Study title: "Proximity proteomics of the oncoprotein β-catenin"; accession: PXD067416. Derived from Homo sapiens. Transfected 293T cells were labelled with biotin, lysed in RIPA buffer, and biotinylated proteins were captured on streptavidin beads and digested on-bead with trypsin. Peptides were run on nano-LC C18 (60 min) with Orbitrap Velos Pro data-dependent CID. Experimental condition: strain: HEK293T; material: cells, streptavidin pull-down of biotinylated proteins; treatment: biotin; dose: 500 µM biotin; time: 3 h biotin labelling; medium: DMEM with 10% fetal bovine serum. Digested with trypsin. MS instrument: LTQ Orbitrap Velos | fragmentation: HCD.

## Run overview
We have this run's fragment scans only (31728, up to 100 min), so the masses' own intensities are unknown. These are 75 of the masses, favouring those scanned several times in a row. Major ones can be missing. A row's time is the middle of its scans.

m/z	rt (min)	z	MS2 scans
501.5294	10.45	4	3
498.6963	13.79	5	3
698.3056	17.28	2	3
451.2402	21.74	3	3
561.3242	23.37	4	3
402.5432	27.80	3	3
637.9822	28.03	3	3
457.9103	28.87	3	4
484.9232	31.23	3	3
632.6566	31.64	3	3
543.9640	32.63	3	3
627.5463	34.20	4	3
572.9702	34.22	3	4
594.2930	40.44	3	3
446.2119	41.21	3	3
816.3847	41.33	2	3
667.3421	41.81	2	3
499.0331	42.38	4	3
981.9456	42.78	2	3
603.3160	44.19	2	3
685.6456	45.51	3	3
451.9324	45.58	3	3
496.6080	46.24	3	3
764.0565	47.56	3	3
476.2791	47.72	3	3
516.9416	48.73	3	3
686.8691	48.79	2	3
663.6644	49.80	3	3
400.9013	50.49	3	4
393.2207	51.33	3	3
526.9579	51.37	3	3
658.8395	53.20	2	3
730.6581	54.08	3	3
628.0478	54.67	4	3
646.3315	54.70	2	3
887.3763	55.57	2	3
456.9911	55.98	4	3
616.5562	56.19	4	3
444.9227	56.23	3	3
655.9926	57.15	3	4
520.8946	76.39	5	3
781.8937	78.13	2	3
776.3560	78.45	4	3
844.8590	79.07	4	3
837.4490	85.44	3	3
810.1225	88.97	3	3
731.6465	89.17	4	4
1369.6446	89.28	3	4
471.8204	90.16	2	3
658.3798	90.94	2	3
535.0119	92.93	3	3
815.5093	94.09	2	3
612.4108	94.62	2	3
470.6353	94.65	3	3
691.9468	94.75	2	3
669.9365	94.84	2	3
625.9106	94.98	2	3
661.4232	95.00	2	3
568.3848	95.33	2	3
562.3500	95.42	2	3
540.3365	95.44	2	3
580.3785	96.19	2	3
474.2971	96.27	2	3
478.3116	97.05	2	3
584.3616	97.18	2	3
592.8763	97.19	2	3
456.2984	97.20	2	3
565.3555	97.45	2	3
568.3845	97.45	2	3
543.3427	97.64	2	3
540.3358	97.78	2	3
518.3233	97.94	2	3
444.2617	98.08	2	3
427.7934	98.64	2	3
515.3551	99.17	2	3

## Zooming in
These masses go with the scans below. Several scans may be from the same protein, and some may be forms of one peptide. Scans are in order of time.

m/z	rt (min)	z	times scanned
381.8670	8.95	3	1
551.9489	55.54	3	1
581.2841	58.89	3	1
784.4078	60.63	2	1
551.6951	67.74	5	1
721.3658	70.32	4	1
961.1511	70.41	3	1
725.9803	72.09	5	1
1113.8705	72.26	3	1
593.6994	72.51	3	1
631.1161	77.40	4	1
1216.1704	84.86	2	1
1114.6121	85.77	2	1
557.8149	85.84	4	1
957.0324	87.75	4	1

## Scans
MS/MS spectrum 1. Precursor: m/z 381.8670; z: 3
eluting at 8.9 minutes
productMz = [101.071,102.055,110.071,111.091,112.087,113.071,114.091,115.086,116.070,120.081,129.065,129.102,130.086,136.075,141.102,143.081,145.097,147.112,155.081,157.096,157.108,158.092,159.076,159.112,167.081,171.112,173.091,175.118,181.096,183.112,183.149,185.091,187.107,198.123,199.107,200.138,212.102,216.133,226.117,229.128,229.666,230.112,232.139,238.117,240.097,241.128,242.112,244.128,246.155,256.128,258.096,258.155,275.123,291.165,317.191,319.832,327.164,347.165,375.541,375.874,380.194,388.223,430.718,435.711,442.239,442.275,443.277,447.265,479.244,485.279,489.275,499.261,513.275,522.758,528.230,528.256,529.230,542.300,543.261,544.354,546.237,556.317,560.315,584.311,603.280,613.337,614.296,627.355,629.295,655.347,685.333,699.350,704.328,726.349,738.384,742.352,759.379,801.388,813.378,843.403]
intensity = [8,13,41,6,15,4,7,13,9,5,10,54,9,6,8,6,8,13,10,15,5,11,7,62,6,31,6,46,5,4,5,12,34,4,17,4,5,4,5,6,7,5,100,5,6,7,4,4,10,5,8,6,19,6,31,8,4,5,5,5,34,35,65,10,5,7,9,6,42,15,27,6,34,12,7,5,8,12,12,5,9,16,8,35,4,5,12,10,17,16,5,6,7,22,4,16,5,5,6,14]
Peaks accounted for:
y2: 232.139
y9(2+): 430.718
a2: 159.112
y1: 175.118
y10(2+): 479.244
y8(2+): 380.194
b2: 187.107
int PT-CO: 171.112
int PT: 199.107
y8-NH3: 742.352
immonium R-NH3: 112.087
int SP-CO: 157.096
y9-NH3: 843.403
int AA-CO: 115.086
int SP: 185.091
y6-NH3: 614.296
y5-NH3: 543.261
y11(2+): 522.758
y1-NH3: 158.092
int GA: 129.065
int GA-CO: 101.071
y10(3+): 319.832
int TG: 159.076
int AA: 143.081
int SP-H2O: 167.081
y7-NH3: 685.333
int PTG-H2O: 238.117
int TGA-H2O: 212.102
int PTG: 256.128
y1-H2O: 157.108
y8: 759.379
int PT-H2O: 181.096
y3: 347.165
int TGA: 230.112
int PTGA: 327.164
Top candidate: VSPTGAAGRDGR (confident, 99%)
From: Protein scribble homolog (SCRIB, Q14160)

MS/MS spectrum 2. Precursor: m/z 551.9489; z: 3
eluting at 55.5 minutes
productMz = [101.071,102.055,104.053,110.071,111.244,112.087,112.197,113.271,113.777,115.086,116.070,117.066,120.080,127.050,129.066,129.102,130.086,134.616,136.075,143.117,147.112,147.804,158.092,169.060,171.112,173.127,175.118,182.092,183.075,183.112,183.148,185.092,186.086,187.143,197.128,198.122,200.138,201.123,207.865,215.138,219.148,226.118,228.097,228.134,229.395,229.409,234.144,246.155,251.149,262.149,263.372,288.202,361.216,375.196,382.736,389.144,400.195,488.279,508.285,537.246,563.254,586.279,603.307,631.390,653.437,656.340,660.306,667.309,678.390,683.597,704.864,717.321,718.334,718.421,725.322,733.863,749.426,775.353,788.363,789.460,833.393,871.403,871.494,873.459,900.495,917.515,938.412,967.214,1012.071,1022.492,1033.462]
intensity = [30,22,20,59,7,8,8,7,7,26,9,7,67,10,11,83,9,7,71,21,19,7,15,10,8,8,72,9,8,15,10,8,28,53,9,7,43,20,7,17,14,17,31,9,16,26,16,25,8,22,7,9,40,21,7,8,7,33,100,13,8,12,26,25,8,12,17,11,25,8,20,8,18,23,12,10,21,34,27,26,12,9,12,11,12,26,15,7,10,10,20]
Peaks accounted for:
y4: 508.285
y1: 175.118
immonium Y: 136.075
immonium F: 120.080
y3: 361.216
b3-H2O: 228.097
y6: 678.390
y2: 262.149
y7: 749.426
b11: 1033.462
y13(2+): 704.864
int PYRAGD: 660.306
y1-NH3: 158.092
y12(2+): 656.340
b2-H2O: 127.050
immonium R-NH3: 112.087
a2: 117.066
int RAGD: 400.195
Top candidate: GSTPYRAGDAGIFVSR (confident, 99%)
From: Protein scribble homolog (SCRIB, Q14160)

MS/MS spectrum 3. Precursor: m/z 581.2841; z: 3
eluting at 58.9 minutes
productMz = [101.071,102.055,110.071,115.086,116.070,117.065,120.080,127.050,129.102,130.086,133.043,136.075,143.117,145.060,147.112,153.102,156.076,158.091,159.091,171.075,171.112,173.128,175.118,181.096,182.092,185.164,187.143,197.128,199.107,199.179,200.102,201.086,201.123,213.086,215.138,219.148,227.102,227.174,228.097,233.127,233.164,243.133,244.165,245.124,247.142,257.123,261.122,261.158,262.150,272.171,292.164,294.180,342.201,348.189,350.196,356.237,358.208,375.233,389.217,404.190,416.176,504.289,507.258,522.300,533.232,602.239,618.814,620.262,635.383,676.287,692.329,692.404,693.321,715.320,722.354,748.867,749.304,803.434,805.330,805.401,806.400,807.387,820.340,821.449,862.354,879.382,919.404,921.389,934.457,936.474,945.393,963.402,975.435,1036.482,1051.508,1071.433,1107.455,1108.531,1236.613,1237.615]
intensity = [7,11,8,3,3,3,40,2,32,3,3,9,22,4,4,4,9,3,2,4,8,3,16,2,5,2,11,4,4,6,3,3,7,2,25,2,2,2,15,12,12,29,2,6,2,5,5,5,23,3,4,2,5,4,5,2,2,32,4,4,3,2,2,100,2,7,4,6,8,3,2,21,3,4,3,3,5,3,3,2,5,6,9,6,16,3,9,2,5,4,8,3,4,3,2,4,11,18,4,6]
Peaks accounted for:
y4: 522.300
immonium F: 120.080
y3: 375.233
y2: 262.150
int GI-CO: 143.117
y6: 692.404
y10: 1108.531
y1: 175.118
b3-H2O: 228.097
int PY-CO: 233.127
int IF-CO: 233.164
b11: 1107.455
immonium E: 102.055
immonium Y: 136.075
y5: 635.383
int GI: 171.112
int IS: 201.123
y2-NH3: 245.124
y11 13C: 1237.615
y7: 821.449
int IF: 261.158
int PY: 261.122
y11: 1236.613
int PYK: 389.217
int YK: 292.164
y8: 936.474
b2: 145.060
y11(2+): 618.814
int TP: 199.107
int FIS: 348.189
int PYKGDD: 676.287
a2: 117.065
int KGDD: 416.176
y7-H2O: 803.434
int IS-CO: 173.128
y13(2+): 748.867
y1-NH3: 158.091
b9: 921.389
y9: 1051.508
y4-H2O: 504.289
y3-NH3: 358.208
b2-H2O: 127.050
int TP-H2O: 181.096
Top candidate: GSTPYKGDDEGIFISR (confident, 99%)
From: Protein scribble homolog (SCRIB, Q14160)

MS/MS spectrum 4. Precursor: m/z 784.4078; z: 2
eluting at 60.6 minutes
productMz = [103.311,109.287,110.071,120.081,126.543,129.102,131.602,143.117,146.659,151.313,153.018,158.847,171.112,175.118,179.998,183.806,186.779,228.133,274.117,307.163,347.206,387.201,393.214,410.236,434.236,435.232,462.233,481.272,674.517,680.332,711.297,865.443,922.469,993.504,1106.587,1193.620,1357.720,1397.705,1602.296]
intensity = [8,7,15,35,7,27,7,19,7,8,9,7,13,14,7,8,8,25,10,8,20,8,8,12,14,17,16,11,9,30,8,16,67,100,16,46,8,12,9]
Peaks accounted for:
y10: 993.504
y9: 922.469
y12: 1193.620
immonium F: 120.081
y6: 680.332
b3: 228.133
a2: 143.117
y3: 435.232
y8: 865.443
b5: 462.233
y11: 1106.587
y1: 175.118
a5: 434.236
b2: 171.112
y14: 1397.705
Top candidate: GLGFSIAGGKGSTPYR (probable, 90%)
From: Protein scribble homolog (SCRIB, Q14160)

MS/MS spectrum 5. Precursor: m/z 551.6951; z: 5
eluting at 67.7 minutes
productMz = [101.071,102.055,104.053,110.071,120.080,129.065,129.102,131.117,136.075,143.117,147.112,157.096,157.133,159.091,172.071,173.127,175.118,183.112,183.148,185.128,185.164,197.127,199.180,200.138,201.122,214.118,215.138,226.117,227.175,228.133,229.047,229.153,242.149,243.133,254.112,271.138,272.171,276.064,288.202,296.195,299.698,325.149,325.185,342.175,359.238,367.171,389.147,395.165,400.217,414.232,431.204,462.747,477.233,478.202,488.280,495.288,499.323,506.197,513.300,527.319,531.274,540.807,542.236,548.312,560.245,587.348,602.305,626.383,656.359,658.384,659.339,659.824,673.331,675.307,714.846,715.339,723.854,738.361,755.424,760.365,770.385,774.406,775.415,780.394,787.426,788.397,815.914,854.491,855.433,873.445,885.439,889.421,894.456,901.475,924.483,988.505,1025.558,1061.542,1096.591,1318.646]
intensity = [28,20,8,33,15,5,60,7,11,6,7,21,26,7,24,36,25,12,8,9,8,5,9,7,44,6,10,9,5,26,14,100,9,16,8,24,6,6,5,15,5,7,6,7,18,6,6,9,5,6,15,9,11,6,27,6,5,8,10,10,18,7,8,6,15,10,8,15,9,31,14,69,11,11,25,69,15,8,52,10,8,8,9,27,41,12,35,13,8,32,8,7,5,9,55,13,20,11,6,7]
Peaks accounted for:
y13-NH3(2+): 715.339
y12(2+): 659.824
a2: 129.102
y8: 924.483
b7: 755.424
y7: 787.426
y15(2+): 815.914
immonium H: 110.071
y6: 658.384
immonium Q: 101.071
y14(2+): 780.394
y4: 488.280
int GVA: 228.133
int AL-CO: 157.133
y1: 175.118
y13-H2O(2+): 714.846
int VNG: 271.138
int NG: 172.071
b2: 157.096
immonium E: 102.055
b10: 1025.558
y3: 359.238
y9(2+): 531.274
int LE: 243.133
b6: 626.383
y13(2+): 723.854
b8: 854.491
y9: 1061.542
b5: 513.300
int LE-CO: 215.138
y5: 587.348
int LQ: 242.149
int AL: 185.128
y8(2+): 462.747
int GAEH: 395.165
int LL-CO: 199.180
b3-H2O: 254.112
y17-NH3(2+): 885.439
y12: 1318.646
int NGVA: 342.175
int GDKL: 414.232
int VN: 214.118
b5-H2O: 495.288
int LL: 227.175
b4: 400.217
int GA: 129.065
y2: 288.202
Top candidate: VGDKLLEVNGVALQGAEHHEAVEALR (confident, 99%)
From: Protein scribble homolog (SCRIB, Q14160)

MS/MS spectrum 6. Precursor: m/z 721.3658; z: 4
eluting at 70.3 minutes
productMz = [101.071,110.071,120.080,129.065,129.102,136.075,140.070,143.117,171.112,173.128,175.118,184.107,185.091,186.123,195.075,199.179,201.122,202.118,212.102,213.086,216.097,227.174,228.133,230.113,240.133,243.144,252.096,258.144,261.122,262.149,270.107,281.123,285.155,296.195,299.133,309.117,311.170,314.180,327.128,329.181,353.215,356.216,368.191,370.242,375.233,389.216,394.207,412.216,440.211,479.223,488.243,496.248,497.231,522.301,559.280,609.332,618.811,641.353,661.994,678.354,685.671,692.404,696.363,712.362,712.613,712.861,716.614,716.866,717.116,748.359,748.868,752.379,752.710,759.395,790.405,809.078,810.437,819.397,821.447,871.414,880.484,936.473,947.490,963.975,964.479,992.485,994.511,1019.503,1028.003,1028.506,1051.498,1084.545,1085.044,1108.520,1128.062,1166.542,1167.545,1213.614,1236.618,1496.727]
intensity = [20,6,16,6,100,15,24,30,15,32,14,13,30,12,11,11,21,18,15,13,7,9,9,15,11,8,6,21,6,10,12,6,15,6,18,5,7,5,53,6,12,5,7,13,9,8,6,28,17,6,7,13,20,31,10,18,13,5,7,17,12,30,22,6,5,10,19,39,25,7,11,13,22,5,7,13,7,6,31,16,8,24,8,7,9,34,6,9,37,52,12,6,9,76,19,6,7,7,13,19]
Peaks accounted for:
y10: 1108.520
b4-NH3: 327.128
y20(2+) 13C: 1028.506
precursor-NH3(4+): 716.866
y20(2+): 1028.003
y19(2+): 992.485
int IS-CO: 173.128
y4: 522.301
y7: 821.447
y6: 692.404
int GL-CO: 143.117
precursor-NH3(4+) 13C: 717.116
y8: 936.473
b8-H2O: 696.363
y22(3+) 13C: 752.710
int GIS: 258.144
int IS: 201.122
b6-NH3: 497.231
a1: 101.071
y22(2+): 1128.062
y13: 1496.727
precursor-H2O(4+): 716.614
a2: 202.118
b7-H2O: 609.332
b5-NH3: 440.211
immonium F: 120.080
y16(2+): 871.414
int GL: 171.112
b2-H2O: 212.102
immonium Y: 136.075
b2: 230.113
int GGLG: 285.155
y1: 175.118
y24(3+): 809.078
b6-H2O: 496.248
y11: 1236.618
y11(2+): 618.811
b2-NH3: 213.086
y22(3+): 752.379
b3-NH3: 270.107
int GK: 186.123
y20(3+): 685.671
y9: 1051.498
y13(2+): 748.868
int GIS-H2O: 240.133
y2: 262.149
y3: 375.233
y18(2+) 13C: 964.479
y21(2+) 13C: 1085.044
int GGL: 228.133
int GGK: 243.144
int PYK: 389.216
b10-H2O: 880.484
y19(3+): 661.994
int TGG: 216.097
y18(2+): 963.975
b9-NH3: 810.437
int TGGL: 329.181
y21(2+): 1084.545
int PY: 261.122
int AG: 129.065
int AGGK: 314.180
Top candidate: QTGGLGISIAGGKGSTPYKGDDEGIFISR as its M+1 isotope (possible, 40%)
From: Protein scribble homolog (SCRIB, Q14160), if the peptide is right

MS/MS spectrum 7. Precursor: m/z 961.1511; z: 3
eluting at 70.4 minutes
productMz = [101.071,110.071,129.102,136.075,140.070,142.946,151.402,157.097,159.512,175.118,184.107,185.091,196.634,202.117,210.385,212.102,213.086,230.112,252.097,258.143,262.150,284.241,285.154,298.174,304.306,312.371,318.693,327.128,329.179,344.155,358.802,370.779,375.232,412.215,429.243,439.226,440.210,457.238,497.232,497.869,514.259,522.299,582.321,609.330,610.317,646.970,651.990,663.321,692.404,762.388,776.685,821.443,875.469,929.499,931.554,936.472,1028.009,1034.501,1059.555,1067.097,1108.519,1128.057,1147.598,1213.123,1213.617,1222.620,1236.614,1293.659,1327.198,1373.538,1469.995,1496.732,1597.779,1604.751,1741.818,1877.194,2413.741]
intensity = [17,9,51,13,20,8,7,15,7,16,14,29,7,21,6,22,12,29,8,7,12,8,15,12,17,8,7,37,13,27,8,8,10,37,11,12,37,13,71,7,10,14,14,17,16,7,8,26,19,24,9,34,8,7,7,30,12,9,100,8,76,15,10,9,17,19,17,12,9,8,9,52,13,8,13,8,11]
Relative to scan 3, the neutral mass is about 1139.60 Da heavier. The peaks in common include that scan's y2, y3, y4, y6, y7, y8, y10 and y11.
Peaks accounted for:
y10: 1108.519
b6-NH3: 497.232
y13: 1496.732
b5-NH3: 440.210
b4-NH3: 327.128
y7: 821.443
y8: 936.472
b2: 230.112
b4: 344.155
b2-H2O: 212.102
a2: 202.117
y6: 692.404
a1: 101.071
b7-H2O: 609.330
y24(2+) 13C: 1213.617
y11: 1236.614
b7-NH3: 610.317
y1: 175.118
int GGLG: 285.154
y22(2+): 1128.057
y4: 522.299
int TGGL: 329.179
b5: 457.238
y16: 1741.818
immonium Y: 136.075
y14: 1597.779
y20(2+): 1028.009
b2-NH3: 213.086
y2: 262.150
b5-H2O: 439.226
a5: 429.243
b6: 514.259
y3: 375.232
y24(2+): 1213.123
int GIS: 258.143
Top candidate: QTGGLGISIAGGKGSTPYKGDDEGIFISR (probable, 90%)
From: Protein scribble homolog (SCRIB, Q14160)

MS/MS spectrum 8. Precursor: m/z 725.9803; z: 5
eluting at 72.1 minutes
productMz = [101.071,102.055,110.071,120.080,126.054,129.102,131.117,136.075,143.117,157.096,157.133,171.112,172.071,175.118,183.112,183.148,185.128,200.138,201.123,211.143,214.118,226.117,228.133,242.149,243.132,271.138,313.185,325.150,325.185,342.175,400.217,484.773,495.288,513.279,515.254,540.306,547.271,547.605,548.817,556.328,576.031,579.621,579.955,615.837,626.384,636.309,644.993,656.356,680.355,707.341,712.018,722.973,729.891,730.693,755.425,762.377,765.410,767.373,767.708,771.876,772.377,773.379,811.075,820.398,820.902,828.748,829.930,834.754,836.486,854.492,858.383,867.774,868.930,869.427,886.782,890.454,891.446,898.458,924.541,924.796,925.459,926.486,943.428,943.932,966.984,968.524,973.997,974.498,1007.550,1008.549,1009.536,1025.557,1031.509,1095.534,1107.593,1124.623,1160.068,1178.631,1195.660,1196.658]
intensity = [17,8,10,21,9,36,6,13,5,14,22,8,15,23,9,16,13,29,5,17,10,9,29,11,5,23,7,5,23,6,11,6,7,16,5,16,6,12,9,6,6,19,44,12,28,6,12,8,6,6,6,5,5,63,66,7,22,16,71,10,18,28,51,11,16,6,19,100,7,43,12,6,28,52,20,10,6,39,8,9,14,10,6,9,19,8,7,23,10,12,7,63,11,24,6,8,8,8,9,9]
Against scan 5, the neutral mass is about 871.43 Da heavier. Shared peaks include that scan's b2, b4, b6, b7, b8, b10 and y1. Moved by the same mass, divided by the ion's charge: that scan's y8(2+) to 898.458 (y17(2+) here), y9(2+) to 966.984 (y18(2+) here), y12(2+) to 1095.534 (y21(2+) here).
Peaks accounted for:
y24(3+): 834.754
b7: 755.425
b10: 1025.557
y21(3+): 730.693
y23(3+): 811.075
b8: 854.492
y17(2+): 898.458
a2: 129.102
int VQ-CO: 200.138
int VQ: 228.133
b6: 626.384
y22(3+): 773.379
y21(2+): 1095.534
int VNG: 271.138
b29(3+): 974.498
y1: 175.118
int AL-CO: 157.133
y15(2+): 765.410
y26(3+): 886.782
y16(2+): 829.930
y18(2+): 966.984
immonium Q: 101.071
b10(2+): 513.279
int NG: 172.071
b2: 157.096
int AL: 185.128
y12(2+): 615.837
y18(3+): 644.993
b10-H2O 13C: 1008.549
int LQ: 242.149
y19(2+): 1031.509
b4: 400.217
int VN: 214.118
immonium H: 110.071
y9: 890.454
b10-H2O: 1007.550
b12 13C: 1196.658
b12: 1195.660
y27(3+): 924.796
immonium E: 102.055
b12-NH3: 1178.631
b11: 1124.623
int VA: 171.112
int ALQ: 313.185
b5-H2O: 495.288
b10-H2O 13C2: 1009.536
b8-H2O: 836.486
b9(2+): 484.773
y25(3+): 867.774
y13(2+): 680.355
y9 13C: 891.446
int NGVA: 342.175
y14(2+): 729.891
int VA-CO: 143.117
int LE: 243.132
Top candidate: VGDKLLEVNGVALQGAEHHEAVEALRGAGTAVQMR (confident, 99%)
From: Protein scribble homolog (SCRIB, Q14160)

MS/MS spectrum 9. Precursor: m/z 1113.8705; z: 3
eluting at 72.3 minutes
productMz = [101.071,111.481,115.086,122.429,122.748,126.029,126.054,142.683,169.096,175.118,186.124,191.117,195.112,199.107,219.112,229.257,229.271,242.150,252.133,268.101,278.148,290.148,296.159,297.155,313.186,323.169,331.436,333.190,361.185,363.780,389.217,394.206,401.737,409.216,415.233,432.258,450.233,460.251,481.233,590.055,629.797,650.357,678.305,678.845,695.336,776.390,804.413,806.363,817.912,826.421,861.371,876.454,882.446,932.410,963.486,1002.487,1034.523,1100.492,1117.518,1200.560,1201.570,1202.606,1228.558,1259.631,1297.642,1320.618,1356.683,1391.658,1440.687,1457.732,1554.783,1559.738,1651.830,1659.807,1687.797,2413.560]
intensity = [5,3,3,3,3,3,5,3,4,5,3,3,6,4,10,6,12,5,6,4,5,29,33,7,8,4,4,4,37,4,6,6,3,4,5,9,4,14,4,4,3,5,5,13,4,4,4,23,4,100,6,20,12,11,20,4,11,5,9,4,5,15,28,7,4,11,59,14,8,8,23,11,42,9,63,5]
Peaks accounted for:
y16(2+): 826.421
b17: 1687.797
y13: 1356.683
y16: 1651.830
b4: 361.185
int PPT: 296.159
b3: 290.148
y15: 1554.783
y8: 963.486
y7: 876.454
y11: 1202.606
b5: 460.251
b14: 1391.658
y13(2+): 678.845
b9: 882.446
y9: 1034.523
b13: 1320.618
b16: 1559.738
b2: 219.112
a5: 432.258
a17: 1659.807
y14: 1457.732
y12: 1259.631
int PAQ: 297.155
int PAQP: 394.206
int PP: 195.112
int PGP: 252.133
int FAAV: 389.217
y1: 175.118
immonium Q: 101.071
int QL: 242.150
y5: 650.357
int PPT-H2O: 278.148
int PT: 199.107
int PPTPG: 450.233
y3: 409.216
a4: 333.190
y25(2+): 1297.642
y16-NH3(2+): 817.912
int PGPAAS: 481.233
int QPP: 323.169
int AP: 169.096
a2: 191.117
Top candidate: AFAAVPTSHPPEDAPAQPPTPGPAASPEQLSFR as its M+1 isotope (probable, 85%)
From: Protein scribble homolog (SCRIB, Q14160)

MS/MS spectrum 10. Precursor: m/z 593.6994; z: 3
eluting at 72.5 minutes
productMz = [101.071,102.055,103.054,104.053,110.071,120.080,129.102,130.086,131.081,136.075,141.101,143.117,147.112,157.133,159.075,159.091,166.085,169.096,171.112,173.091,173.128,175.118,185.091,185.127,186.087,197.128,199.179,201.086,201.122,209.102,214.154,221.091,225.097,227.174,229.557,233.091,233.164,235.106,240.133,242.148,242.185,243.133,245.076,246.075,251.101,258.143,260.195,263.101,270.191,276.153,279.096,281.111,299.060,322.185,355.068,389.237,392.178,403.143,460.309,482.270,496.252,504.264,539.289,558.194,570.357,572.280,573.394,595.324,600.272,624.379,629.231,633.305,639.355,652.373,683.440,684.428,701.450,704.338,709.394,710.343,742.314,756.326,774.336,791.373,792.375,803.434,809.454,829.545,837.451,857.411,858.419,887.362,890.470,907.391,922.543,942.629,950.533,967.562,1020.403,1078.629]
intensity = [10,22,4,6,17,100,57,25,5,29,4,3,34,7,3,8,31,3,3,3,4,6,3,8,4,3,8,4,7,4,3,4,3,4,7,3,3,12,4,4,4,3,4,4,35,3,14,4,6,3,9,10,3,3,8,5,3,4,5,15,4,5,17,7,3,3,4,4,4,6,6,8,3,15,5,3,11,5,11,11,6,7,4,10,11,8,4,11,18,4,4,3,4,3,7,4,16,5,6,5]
Peaks accounted for:
y1-H2O: 129.102
y1: 147.112
y1-NH3: 130.086
b8: 837.451
b5: 539.289
b9: 950.533
b6: 652.373
b4: 482.270
y2: 260.195
b7: 709.394
y6: 701.450
y7: 829.545
immonium Q: 101.071
a9: 922.543
b3-H2O(2+): 175.118
b2: 270.191
a6: 624.379
b10: 1078.629
y6-H2O: 683.440
y4: 460.309
y8: 942.629
y5: 573.394
y2-H2O: 242.185
a8: 809.454
y6-NH3: 684.428
Top candidate: RLPDGIGQLKQLSILK (confident, 99%)
From: Protein scribble homolog (SCRIB, Q14160)
Likely interfering peptide: KFGYVDFESAEDLEK, 3+, precursor 592.95. Ions: y2 276.153, y3 389.237, b4 496.252, y4 504.264, b5 595.324, y5 633.305, y6 704.338, b6 710.343, y7 791.373, b7 857.411

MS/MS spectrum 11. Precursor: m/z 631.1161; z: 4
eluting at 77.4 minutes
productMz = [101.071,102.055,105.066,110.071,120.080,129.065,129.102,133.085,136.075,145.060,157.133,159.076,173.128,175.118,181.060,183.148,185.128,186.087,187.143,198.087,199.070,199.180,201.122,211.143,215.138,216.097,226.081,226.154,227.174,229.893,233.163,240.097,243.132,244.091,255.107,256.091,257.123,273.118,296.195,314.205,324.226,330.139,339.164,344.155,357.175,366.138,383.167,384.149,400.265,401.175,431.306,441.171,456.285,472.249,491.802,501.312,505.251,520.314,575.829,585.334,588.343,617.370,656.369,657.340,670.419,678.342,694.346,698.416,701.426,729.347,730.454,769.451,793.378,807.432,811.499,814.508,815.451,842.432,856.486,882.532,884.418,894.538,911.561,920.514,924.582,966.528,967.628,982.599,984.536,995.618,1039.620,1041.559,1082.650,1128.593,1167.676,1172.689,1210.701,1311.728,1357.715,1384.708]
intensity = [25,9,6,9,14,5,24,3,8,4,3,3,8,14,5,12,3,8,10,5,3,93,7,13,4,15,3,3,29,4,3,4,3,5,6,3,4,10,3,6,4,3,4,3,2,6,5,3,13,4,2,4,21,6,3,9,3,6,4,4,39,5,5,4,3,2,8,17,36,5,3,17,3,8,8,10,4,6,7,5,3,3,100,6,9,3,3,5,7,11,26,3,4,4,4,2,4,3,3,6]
Peaks accounted for:
y8: 911.561
a2: 199.180
y5: 588.343
y6: 701.426
b2: 227.174
y10: 1039.620
immonium Q: 101.071
y8(2+): 456.285
b6: 698.416
int SQ: 216.097
y1: 175.118
int PL: 211.143
y3: 400.265
int PL-CO: 183.148
b9: 995.618
y7: 814.508
int SQG: 273.118
y4: 501.312
b8: 924.582
int LS-CO: 173.128
b7: 811.499
int QG: 186.087
int LS: 201.122
int SLDR: 472.249
y10(2+): 520.314
int SQG-H2O: 255.107
b3: 314.205
int GA: 129.065
y9: 982.599
y13(2+): 656.369
int SQ-H2O: 198.087
int QGA: 257.123
int PLL: 324.226
y11: 1167.676
y11-NH3(2+): 575.829
b10: 1082.650
int GS: 145.060
int QGSQ: 401.175
b11: 1210.701
int GSQG: 330.139
y13: 1311.728
y8-NH3: 894.538
int PK: 226.154
b3-H2O: 296.195
int LA-CO: 157.133
int ASQG: 344.155
int LA: 185.128
a9: 967.628
y9(2+): 491.802
a6: 670.419
int AS: 159.076
Top candidate: LLSLDRLLASQGSQGAPLLSTPKR (confident, 99%)
From: Kinesin-like protein KIF22 (KIF22, Q14807)

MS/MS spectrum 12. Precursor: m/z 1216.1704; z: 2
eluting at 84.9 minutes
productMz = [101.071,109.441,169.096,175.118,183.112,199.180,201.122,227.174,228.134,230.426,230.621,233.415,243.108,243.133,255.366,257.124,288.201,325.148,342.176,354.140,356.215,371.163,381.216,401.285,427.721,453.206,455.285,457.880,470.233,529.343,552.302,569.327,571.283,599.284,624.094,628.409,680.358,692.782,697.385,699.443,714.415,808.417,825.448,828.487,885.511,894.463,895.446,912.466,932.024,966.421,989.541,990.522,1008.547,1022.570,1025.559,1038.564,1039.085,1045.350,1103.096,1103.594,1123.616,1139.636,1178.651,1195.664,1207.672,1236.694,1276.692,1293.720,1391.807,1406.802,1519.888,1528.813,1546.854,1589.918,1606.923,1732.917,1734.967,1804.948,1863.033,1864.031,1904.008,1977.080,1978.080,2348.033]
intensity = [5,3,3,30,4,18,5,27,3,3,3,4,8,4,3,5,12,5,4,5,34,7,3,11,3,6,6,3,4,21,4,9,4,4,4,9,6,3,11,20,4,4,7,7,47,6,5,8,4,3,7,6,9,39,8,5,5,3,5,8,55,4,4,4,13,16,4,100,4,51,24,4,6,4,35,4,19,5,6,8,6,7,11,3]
Peaks accounted for:
y12: 1293.720
y10: 1123.616
y13: 1406.802
y8: 885.511
y9: 1022.570
y15: 1606.923
b3: 356.215
y1: 175.118
b2: 227.174
y14: 1519.888
y4: 529.343
y6: 699.443
y16: 1734.967
a2: 199.180
y11: 1236.694
precursor-NH3(2+): 1207.672
y2: 288.201
b6: 697.385
y18 13C: 1978.080
y3: 401.285
b5: 569.327
y5: 628.409
y17 13C: 1864.031
b9: 1025.559
y20(2+) 13C: 1103.594
b8: 912.466
int NQ: 243.108
b7: 825.448
y7: 828.487
y18: 1977.080
int NQQ: 371.163
y17: 1863.033
b14: 1546.854
b4: 455.285
b6-NH3: 680.358
b8-H2O: 894.463
b8-NH3: 895.446
immonium Q: 101.071
int SL: 201.122
y20(2+): 1103.096
int QQ: 257.124
y19(2+): 1038.564
int VNQ: 342.176
b11: 1195.664
b5-NH3: 552.302
b16: 1732.917
y17(2+): 932.024
int LE: 243.133
b7-NH3: 808.417
int VNQQ: 470.233
y12-NH3: 1276.692
int SL-H2O: 183.112
int VQ: 228.134
Top candidate: LLEVNQQSLLGLTHGEAVQLLR (probable, 90%)
From: Protein scribble homolog (SCRIB, Q14160)

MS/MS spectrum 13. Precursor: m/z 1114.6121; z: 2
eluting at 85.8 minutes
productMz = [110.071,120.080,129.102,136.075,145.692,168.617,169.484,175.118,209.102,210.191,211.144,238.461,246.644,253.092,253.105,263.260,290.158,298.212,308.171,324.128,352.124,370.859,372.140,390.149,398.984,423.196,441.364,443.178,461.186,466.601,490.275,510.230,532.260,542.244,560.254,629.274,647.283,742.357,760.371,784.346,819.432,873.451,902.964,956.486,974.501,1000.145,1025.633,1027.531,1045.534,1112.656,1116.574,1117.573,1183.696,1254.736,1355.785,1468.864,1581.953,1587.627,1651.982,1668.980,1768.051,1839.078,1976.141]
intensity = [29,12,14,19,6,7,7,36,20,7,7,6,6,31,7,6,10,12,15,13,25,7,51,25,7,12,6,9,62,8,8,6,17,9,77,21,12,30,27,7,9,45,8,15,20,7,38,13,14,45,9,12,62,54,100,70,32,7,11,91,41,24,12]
Peaks accounted for:
y13: 1355.785
y16: 1668.980
b5: 560.254
y14: 1468.864
y11: 1183.696
b4: 461.186
y12: 1254.736
b3-H2O: 372.140
y10: 1112.656
b8: 873.451
y17: 1768.051
y9: 1025.633
y1: 175.118
y15: 1581.953
b2: 253.092
b7-H2O: 742.357
immonium H: 110.071
b7: 760.371
b3: 390.149
y18: 1839.078
b6-H2O: 629.274
int HA: 209.102
b9: 974.501
a5: 532.260
b9-H2O: 956.486
int HAV: 308.171
b10: 1045.534
int DHA: 324.128
b6: 647.283
int DHAV: 423.196
int IAL: 298.212
y19: 1976.141
b11 13C: 1117.573
b4-H2O: 443.178
b5-H2O: 542.244
b11: 1116.574
Top candidate: HDHAVSLLTAASPTIALLLER (probable, 90%)
From: Protein scribble homolog (SCRIB, Q14160)

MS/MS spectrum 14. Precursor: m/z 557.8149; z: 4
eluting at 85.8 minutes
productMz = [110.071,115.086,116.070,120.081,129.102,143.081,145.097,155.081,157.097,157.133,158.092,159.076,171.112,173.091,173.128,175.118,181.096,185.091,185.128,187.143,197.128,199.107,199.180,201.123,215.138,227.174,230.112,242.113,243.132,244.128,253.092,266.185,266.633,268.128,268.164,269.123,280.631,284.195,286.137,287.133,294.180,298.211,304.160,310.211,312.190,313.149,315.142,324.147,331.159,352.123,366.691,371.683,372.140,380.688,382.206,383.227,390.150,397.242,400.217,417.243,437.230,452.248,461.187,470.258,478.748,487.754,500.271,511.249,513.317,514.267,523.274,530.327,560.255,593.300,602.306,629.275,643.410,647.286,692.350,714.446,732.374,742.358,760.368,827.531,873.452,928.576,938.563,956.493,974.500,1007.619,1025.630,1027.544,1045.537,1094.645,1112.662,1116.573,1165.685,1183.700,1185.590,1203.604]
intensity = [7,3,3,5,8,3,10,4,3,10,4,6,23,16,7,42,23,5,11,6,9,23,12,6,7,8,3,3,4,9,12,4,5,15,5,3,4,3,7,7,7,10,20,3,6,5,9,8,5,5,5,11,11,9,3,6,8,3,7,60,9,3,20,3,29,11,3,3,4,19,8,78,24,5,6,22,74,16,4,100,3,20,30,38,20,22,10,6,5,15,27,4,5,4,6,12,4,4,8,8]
Same neutral mass as scan 13, at another charge and at about the same time. Shared peaks include scan 13's b8, b9, b10, b11, y1, y9, y10 and y11.
Peaks accounted for:
y6: 714.446
y4: 530.327
y5: 643.410
y3: 417.243
y1: 175.118
y7: 827.531
b7: 760.368
b9-H2O(2+): 478.748
y9: 1025.630
b5: 560.255
int PT: 199.107
int PT-H2O: 181.096
int AV: 171.112
y8: 928.576
b6-H2O: 629.275
b8: 873.452
y2: 304.160
b4: 461.187
b7-H2O: 742.358
b10-H2O(2+): 514.267
b6: 647.286
int TA: 173.091
int SPT-H2O: 268.128
y9-H2O: 1007.619
int LL-CO: 199.180
b11: 1116.573
b2: 253.092
b7-H2O(2+): 371.683
int IA: 185.128
b3-H2O: 372.140
b9(2+): 487.754
int IA-CO: 157.133
int TA-CO: 145.097
int IAL: 298.211
b8(2+): 437.230
b6-H2O(2+): 315.142
int TAA: 244.128
b7(2+): 380.688
int LT-H2O: 197.128
int LL: 227.174
b6(2+): 324.147
b3: 390.150
b12: 1203.604
b12-H2O: 1185.590
b10(2+): 523.274
int LT: 215.138
y3-NH3: 400.217
int PTI-H2O: 294.180
y2-NH3: 287.133
int SPT: 286.137
int SL-CO: 173.128
immonium H: 110.071
b12(2+): 602.306
b9-H2O: 956.493
int SL: 201.123
int PTI: 312.190
y10: 1112.662
int AS: 159.076
int PTIA: 383.227
int LT-CO: 187.143
int SP: 185.091
b9: 974.500
b12-H2O(2+): 593.300
b10: 1045.537
int TAAS: 331.159
y10-H2O: 1094.645
b5(2+): 280.631
y1-NH3: 158.092
int LE: 243.132
b14-H2O(2+): 692.350
y9(2+): 513.317
y11: 1183.700
y11-H2O: 1165.685
int TA-H2O: 155.081
int AA: 143.081
int AAS: 230.112
int SP-CO: 157.097
a7: 732.374
int AA-CO: 115.086
Top candidate: HDHAVSLLTAASPTIALLLER (confident, 99%)
From: Protein scribble homolog (SCRIB, Q14160)

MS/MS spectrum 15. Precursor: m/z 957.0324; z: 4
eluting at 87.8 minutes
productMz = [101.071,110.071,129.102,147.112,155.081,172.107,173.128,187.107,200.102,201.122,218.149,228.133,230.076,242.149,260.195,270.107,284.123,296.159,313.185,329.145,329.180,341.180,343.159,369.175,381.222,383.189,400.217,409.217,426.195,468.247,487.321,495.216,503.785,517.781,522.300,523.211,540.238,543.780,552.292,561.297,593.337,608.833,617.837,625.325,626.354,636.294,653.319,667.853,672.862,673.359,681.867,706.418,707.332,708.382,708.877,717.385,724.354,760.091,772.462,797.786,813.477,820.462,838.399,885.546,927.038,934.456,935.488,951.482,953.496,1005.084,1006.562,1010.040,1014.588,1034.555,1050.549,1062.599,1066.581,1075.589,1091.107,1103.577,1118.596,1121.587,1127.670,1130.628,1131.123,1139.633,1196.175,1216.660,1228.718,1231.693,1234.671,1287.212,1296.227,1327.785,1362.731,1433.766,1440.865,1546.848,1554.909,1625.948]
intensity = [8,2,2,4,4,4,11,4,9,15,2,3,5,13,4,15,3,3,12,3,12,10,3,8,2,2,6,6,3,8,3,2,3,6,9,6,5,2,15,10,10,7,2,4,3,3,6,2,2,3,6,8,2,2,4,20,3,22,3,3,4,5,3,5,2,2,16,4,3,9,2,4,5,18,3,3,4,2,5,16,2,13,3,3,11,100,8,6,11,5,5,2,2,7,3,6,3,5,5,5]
Peaks accounted for:
y21(2+): 1139.633
y21(3+): 760.091
b14(2+): 717.385
b10: 1034.555
b9: 935.488
b11-H2O: 1103.577
b11-H2O(2+): 552.292
b2: 201.122
int PGD: 270.107
int LQ: 242.149
b11: 1121.587
int LQA: 313.185
int SLQ: 329.180
a2: 173.128
y10: 1228.718
y21-NH3(2+): 1131.123
b11(2+): 561.297
b6: 593.337
b5: 522.300
int QA: 200.102
y18(2+): 1005.084
b9(2+): 468.247
b7: 706.418
int PGDV: 369.175
y22(2+): 1196.175
immonium Q: 101.071
b12-H2O(2+): 608.833
y11: 1327.785
b13(2+): 681.867
b12-H2O: 1216.660
b14: 1433.766
b4: 409.217
b10(2+): 517.781
int SLQA: 400.217
b12: 1234.671
y7: 885.546
y14: 1625.948
y13: 1554.909
b8: 820.462
int PGDVGN: 540.238
y20(2+): 1091.107
y8: 1014.588
y23(2+): 1231.693
b15: 1546.848
int ND: 230.076
int PG: 155.081
b14-NH3(2+): 708.877
y1: 147.112
int QA-CO: 172.107
y2: 260.195
int VS: 187.107
y14(2+): 813.477
y21-H2O(2+): 1130.628
int LND: 343.159
b13-NH3(2+): 673.359
y12: 1440.865
y19(2+): 1062.599
int PGDVG: 426.195
int NDV: 329.145
y4: 487.321
b13: 1362.731
y6: 772.462
y9: 1127.670
y22(3+): 797.786
int LN: 228.133
b12(2+): 617.837
b14-H2O(2+): 708.382
immonium H: 110.071
b13-H2O(2+): 672.862
a10: 1006.562
a4: 381.222
y16(2+): 927.038
y24-NH3(2+): 1287.212
y1-H2O: 129.102
int LPGD: 383.189
Top candidate: SLAHLALNDVSLQALPGDVGNLANLVTLELRENLLK as its M+1 isotope (confident, 99%)
From: Protein scribble homolog (SCRIB, Q14160)

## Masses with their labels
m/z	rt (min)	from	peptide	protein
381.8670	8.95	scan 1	VSPTGAAGRDGR	SCRIB
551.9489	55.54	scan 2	GSTPYRAGDAGIFVSR	SCRIB
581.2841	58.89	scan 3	GSTPYKGDDEGIFISR	SCRIB
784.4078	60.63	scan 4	GLGFSIAGGKGSTPYR	SCRIB
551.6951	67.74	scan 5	VGDKLLEVNGVALQGAEHHEAVEALR	SCRIB
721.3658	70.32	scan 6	QTGGLGISIAGGKGSTPYKGDDEGIFISR as its M+1 isotope (only a guess)	SCRIB, if the peptide is right
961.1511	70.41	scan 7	QTGGLGISIAGGKGSTPYKGDDEGIFISR	SCRIB
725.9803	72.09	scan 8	VGDKLLEVNGVALQGAEHHEAVEALRGAGTAVQMR	SCRIB
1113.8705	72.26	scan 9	AFAAVPTSHPPEDAPAQPPTPGPAASPEQLSFR as its M+1 isotope	SCRIB
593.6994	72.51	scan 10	RLPDGIGQLKQLSILK	SCRIB
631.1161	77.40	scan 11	LLSLDRLLASQGSQGAPLLSTPKR	KIF22
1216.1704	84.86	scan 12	LLEVNQQSLLGLTHGEAVQLLR	SCRIB
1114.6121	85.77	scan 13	HDHAVSLLTAASPTIALLLER	SCRIB
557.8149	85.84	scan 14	HDHAVSLLTAASPTIALLLER	SCRIB
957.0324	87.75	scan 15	SLAHLALNDVSLQALPGDVGNLANLVTLELRENLLK as its M+1 isotope	SCRIB

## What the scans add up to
- Scans 1, 2, 3, 4, 5, 7, 8, 9, 10, 12, 13, 14 and 15: 12 peptides of Protein scribble homolog (SCRIB, Q14160). These scans cover residues 129-164, 257-272, 734-762, 776-810, 871-896, 928-948, 1139-1150, 1157-1178 and 1323-1355 of its 1655 residues. Scan 6 may belong here too.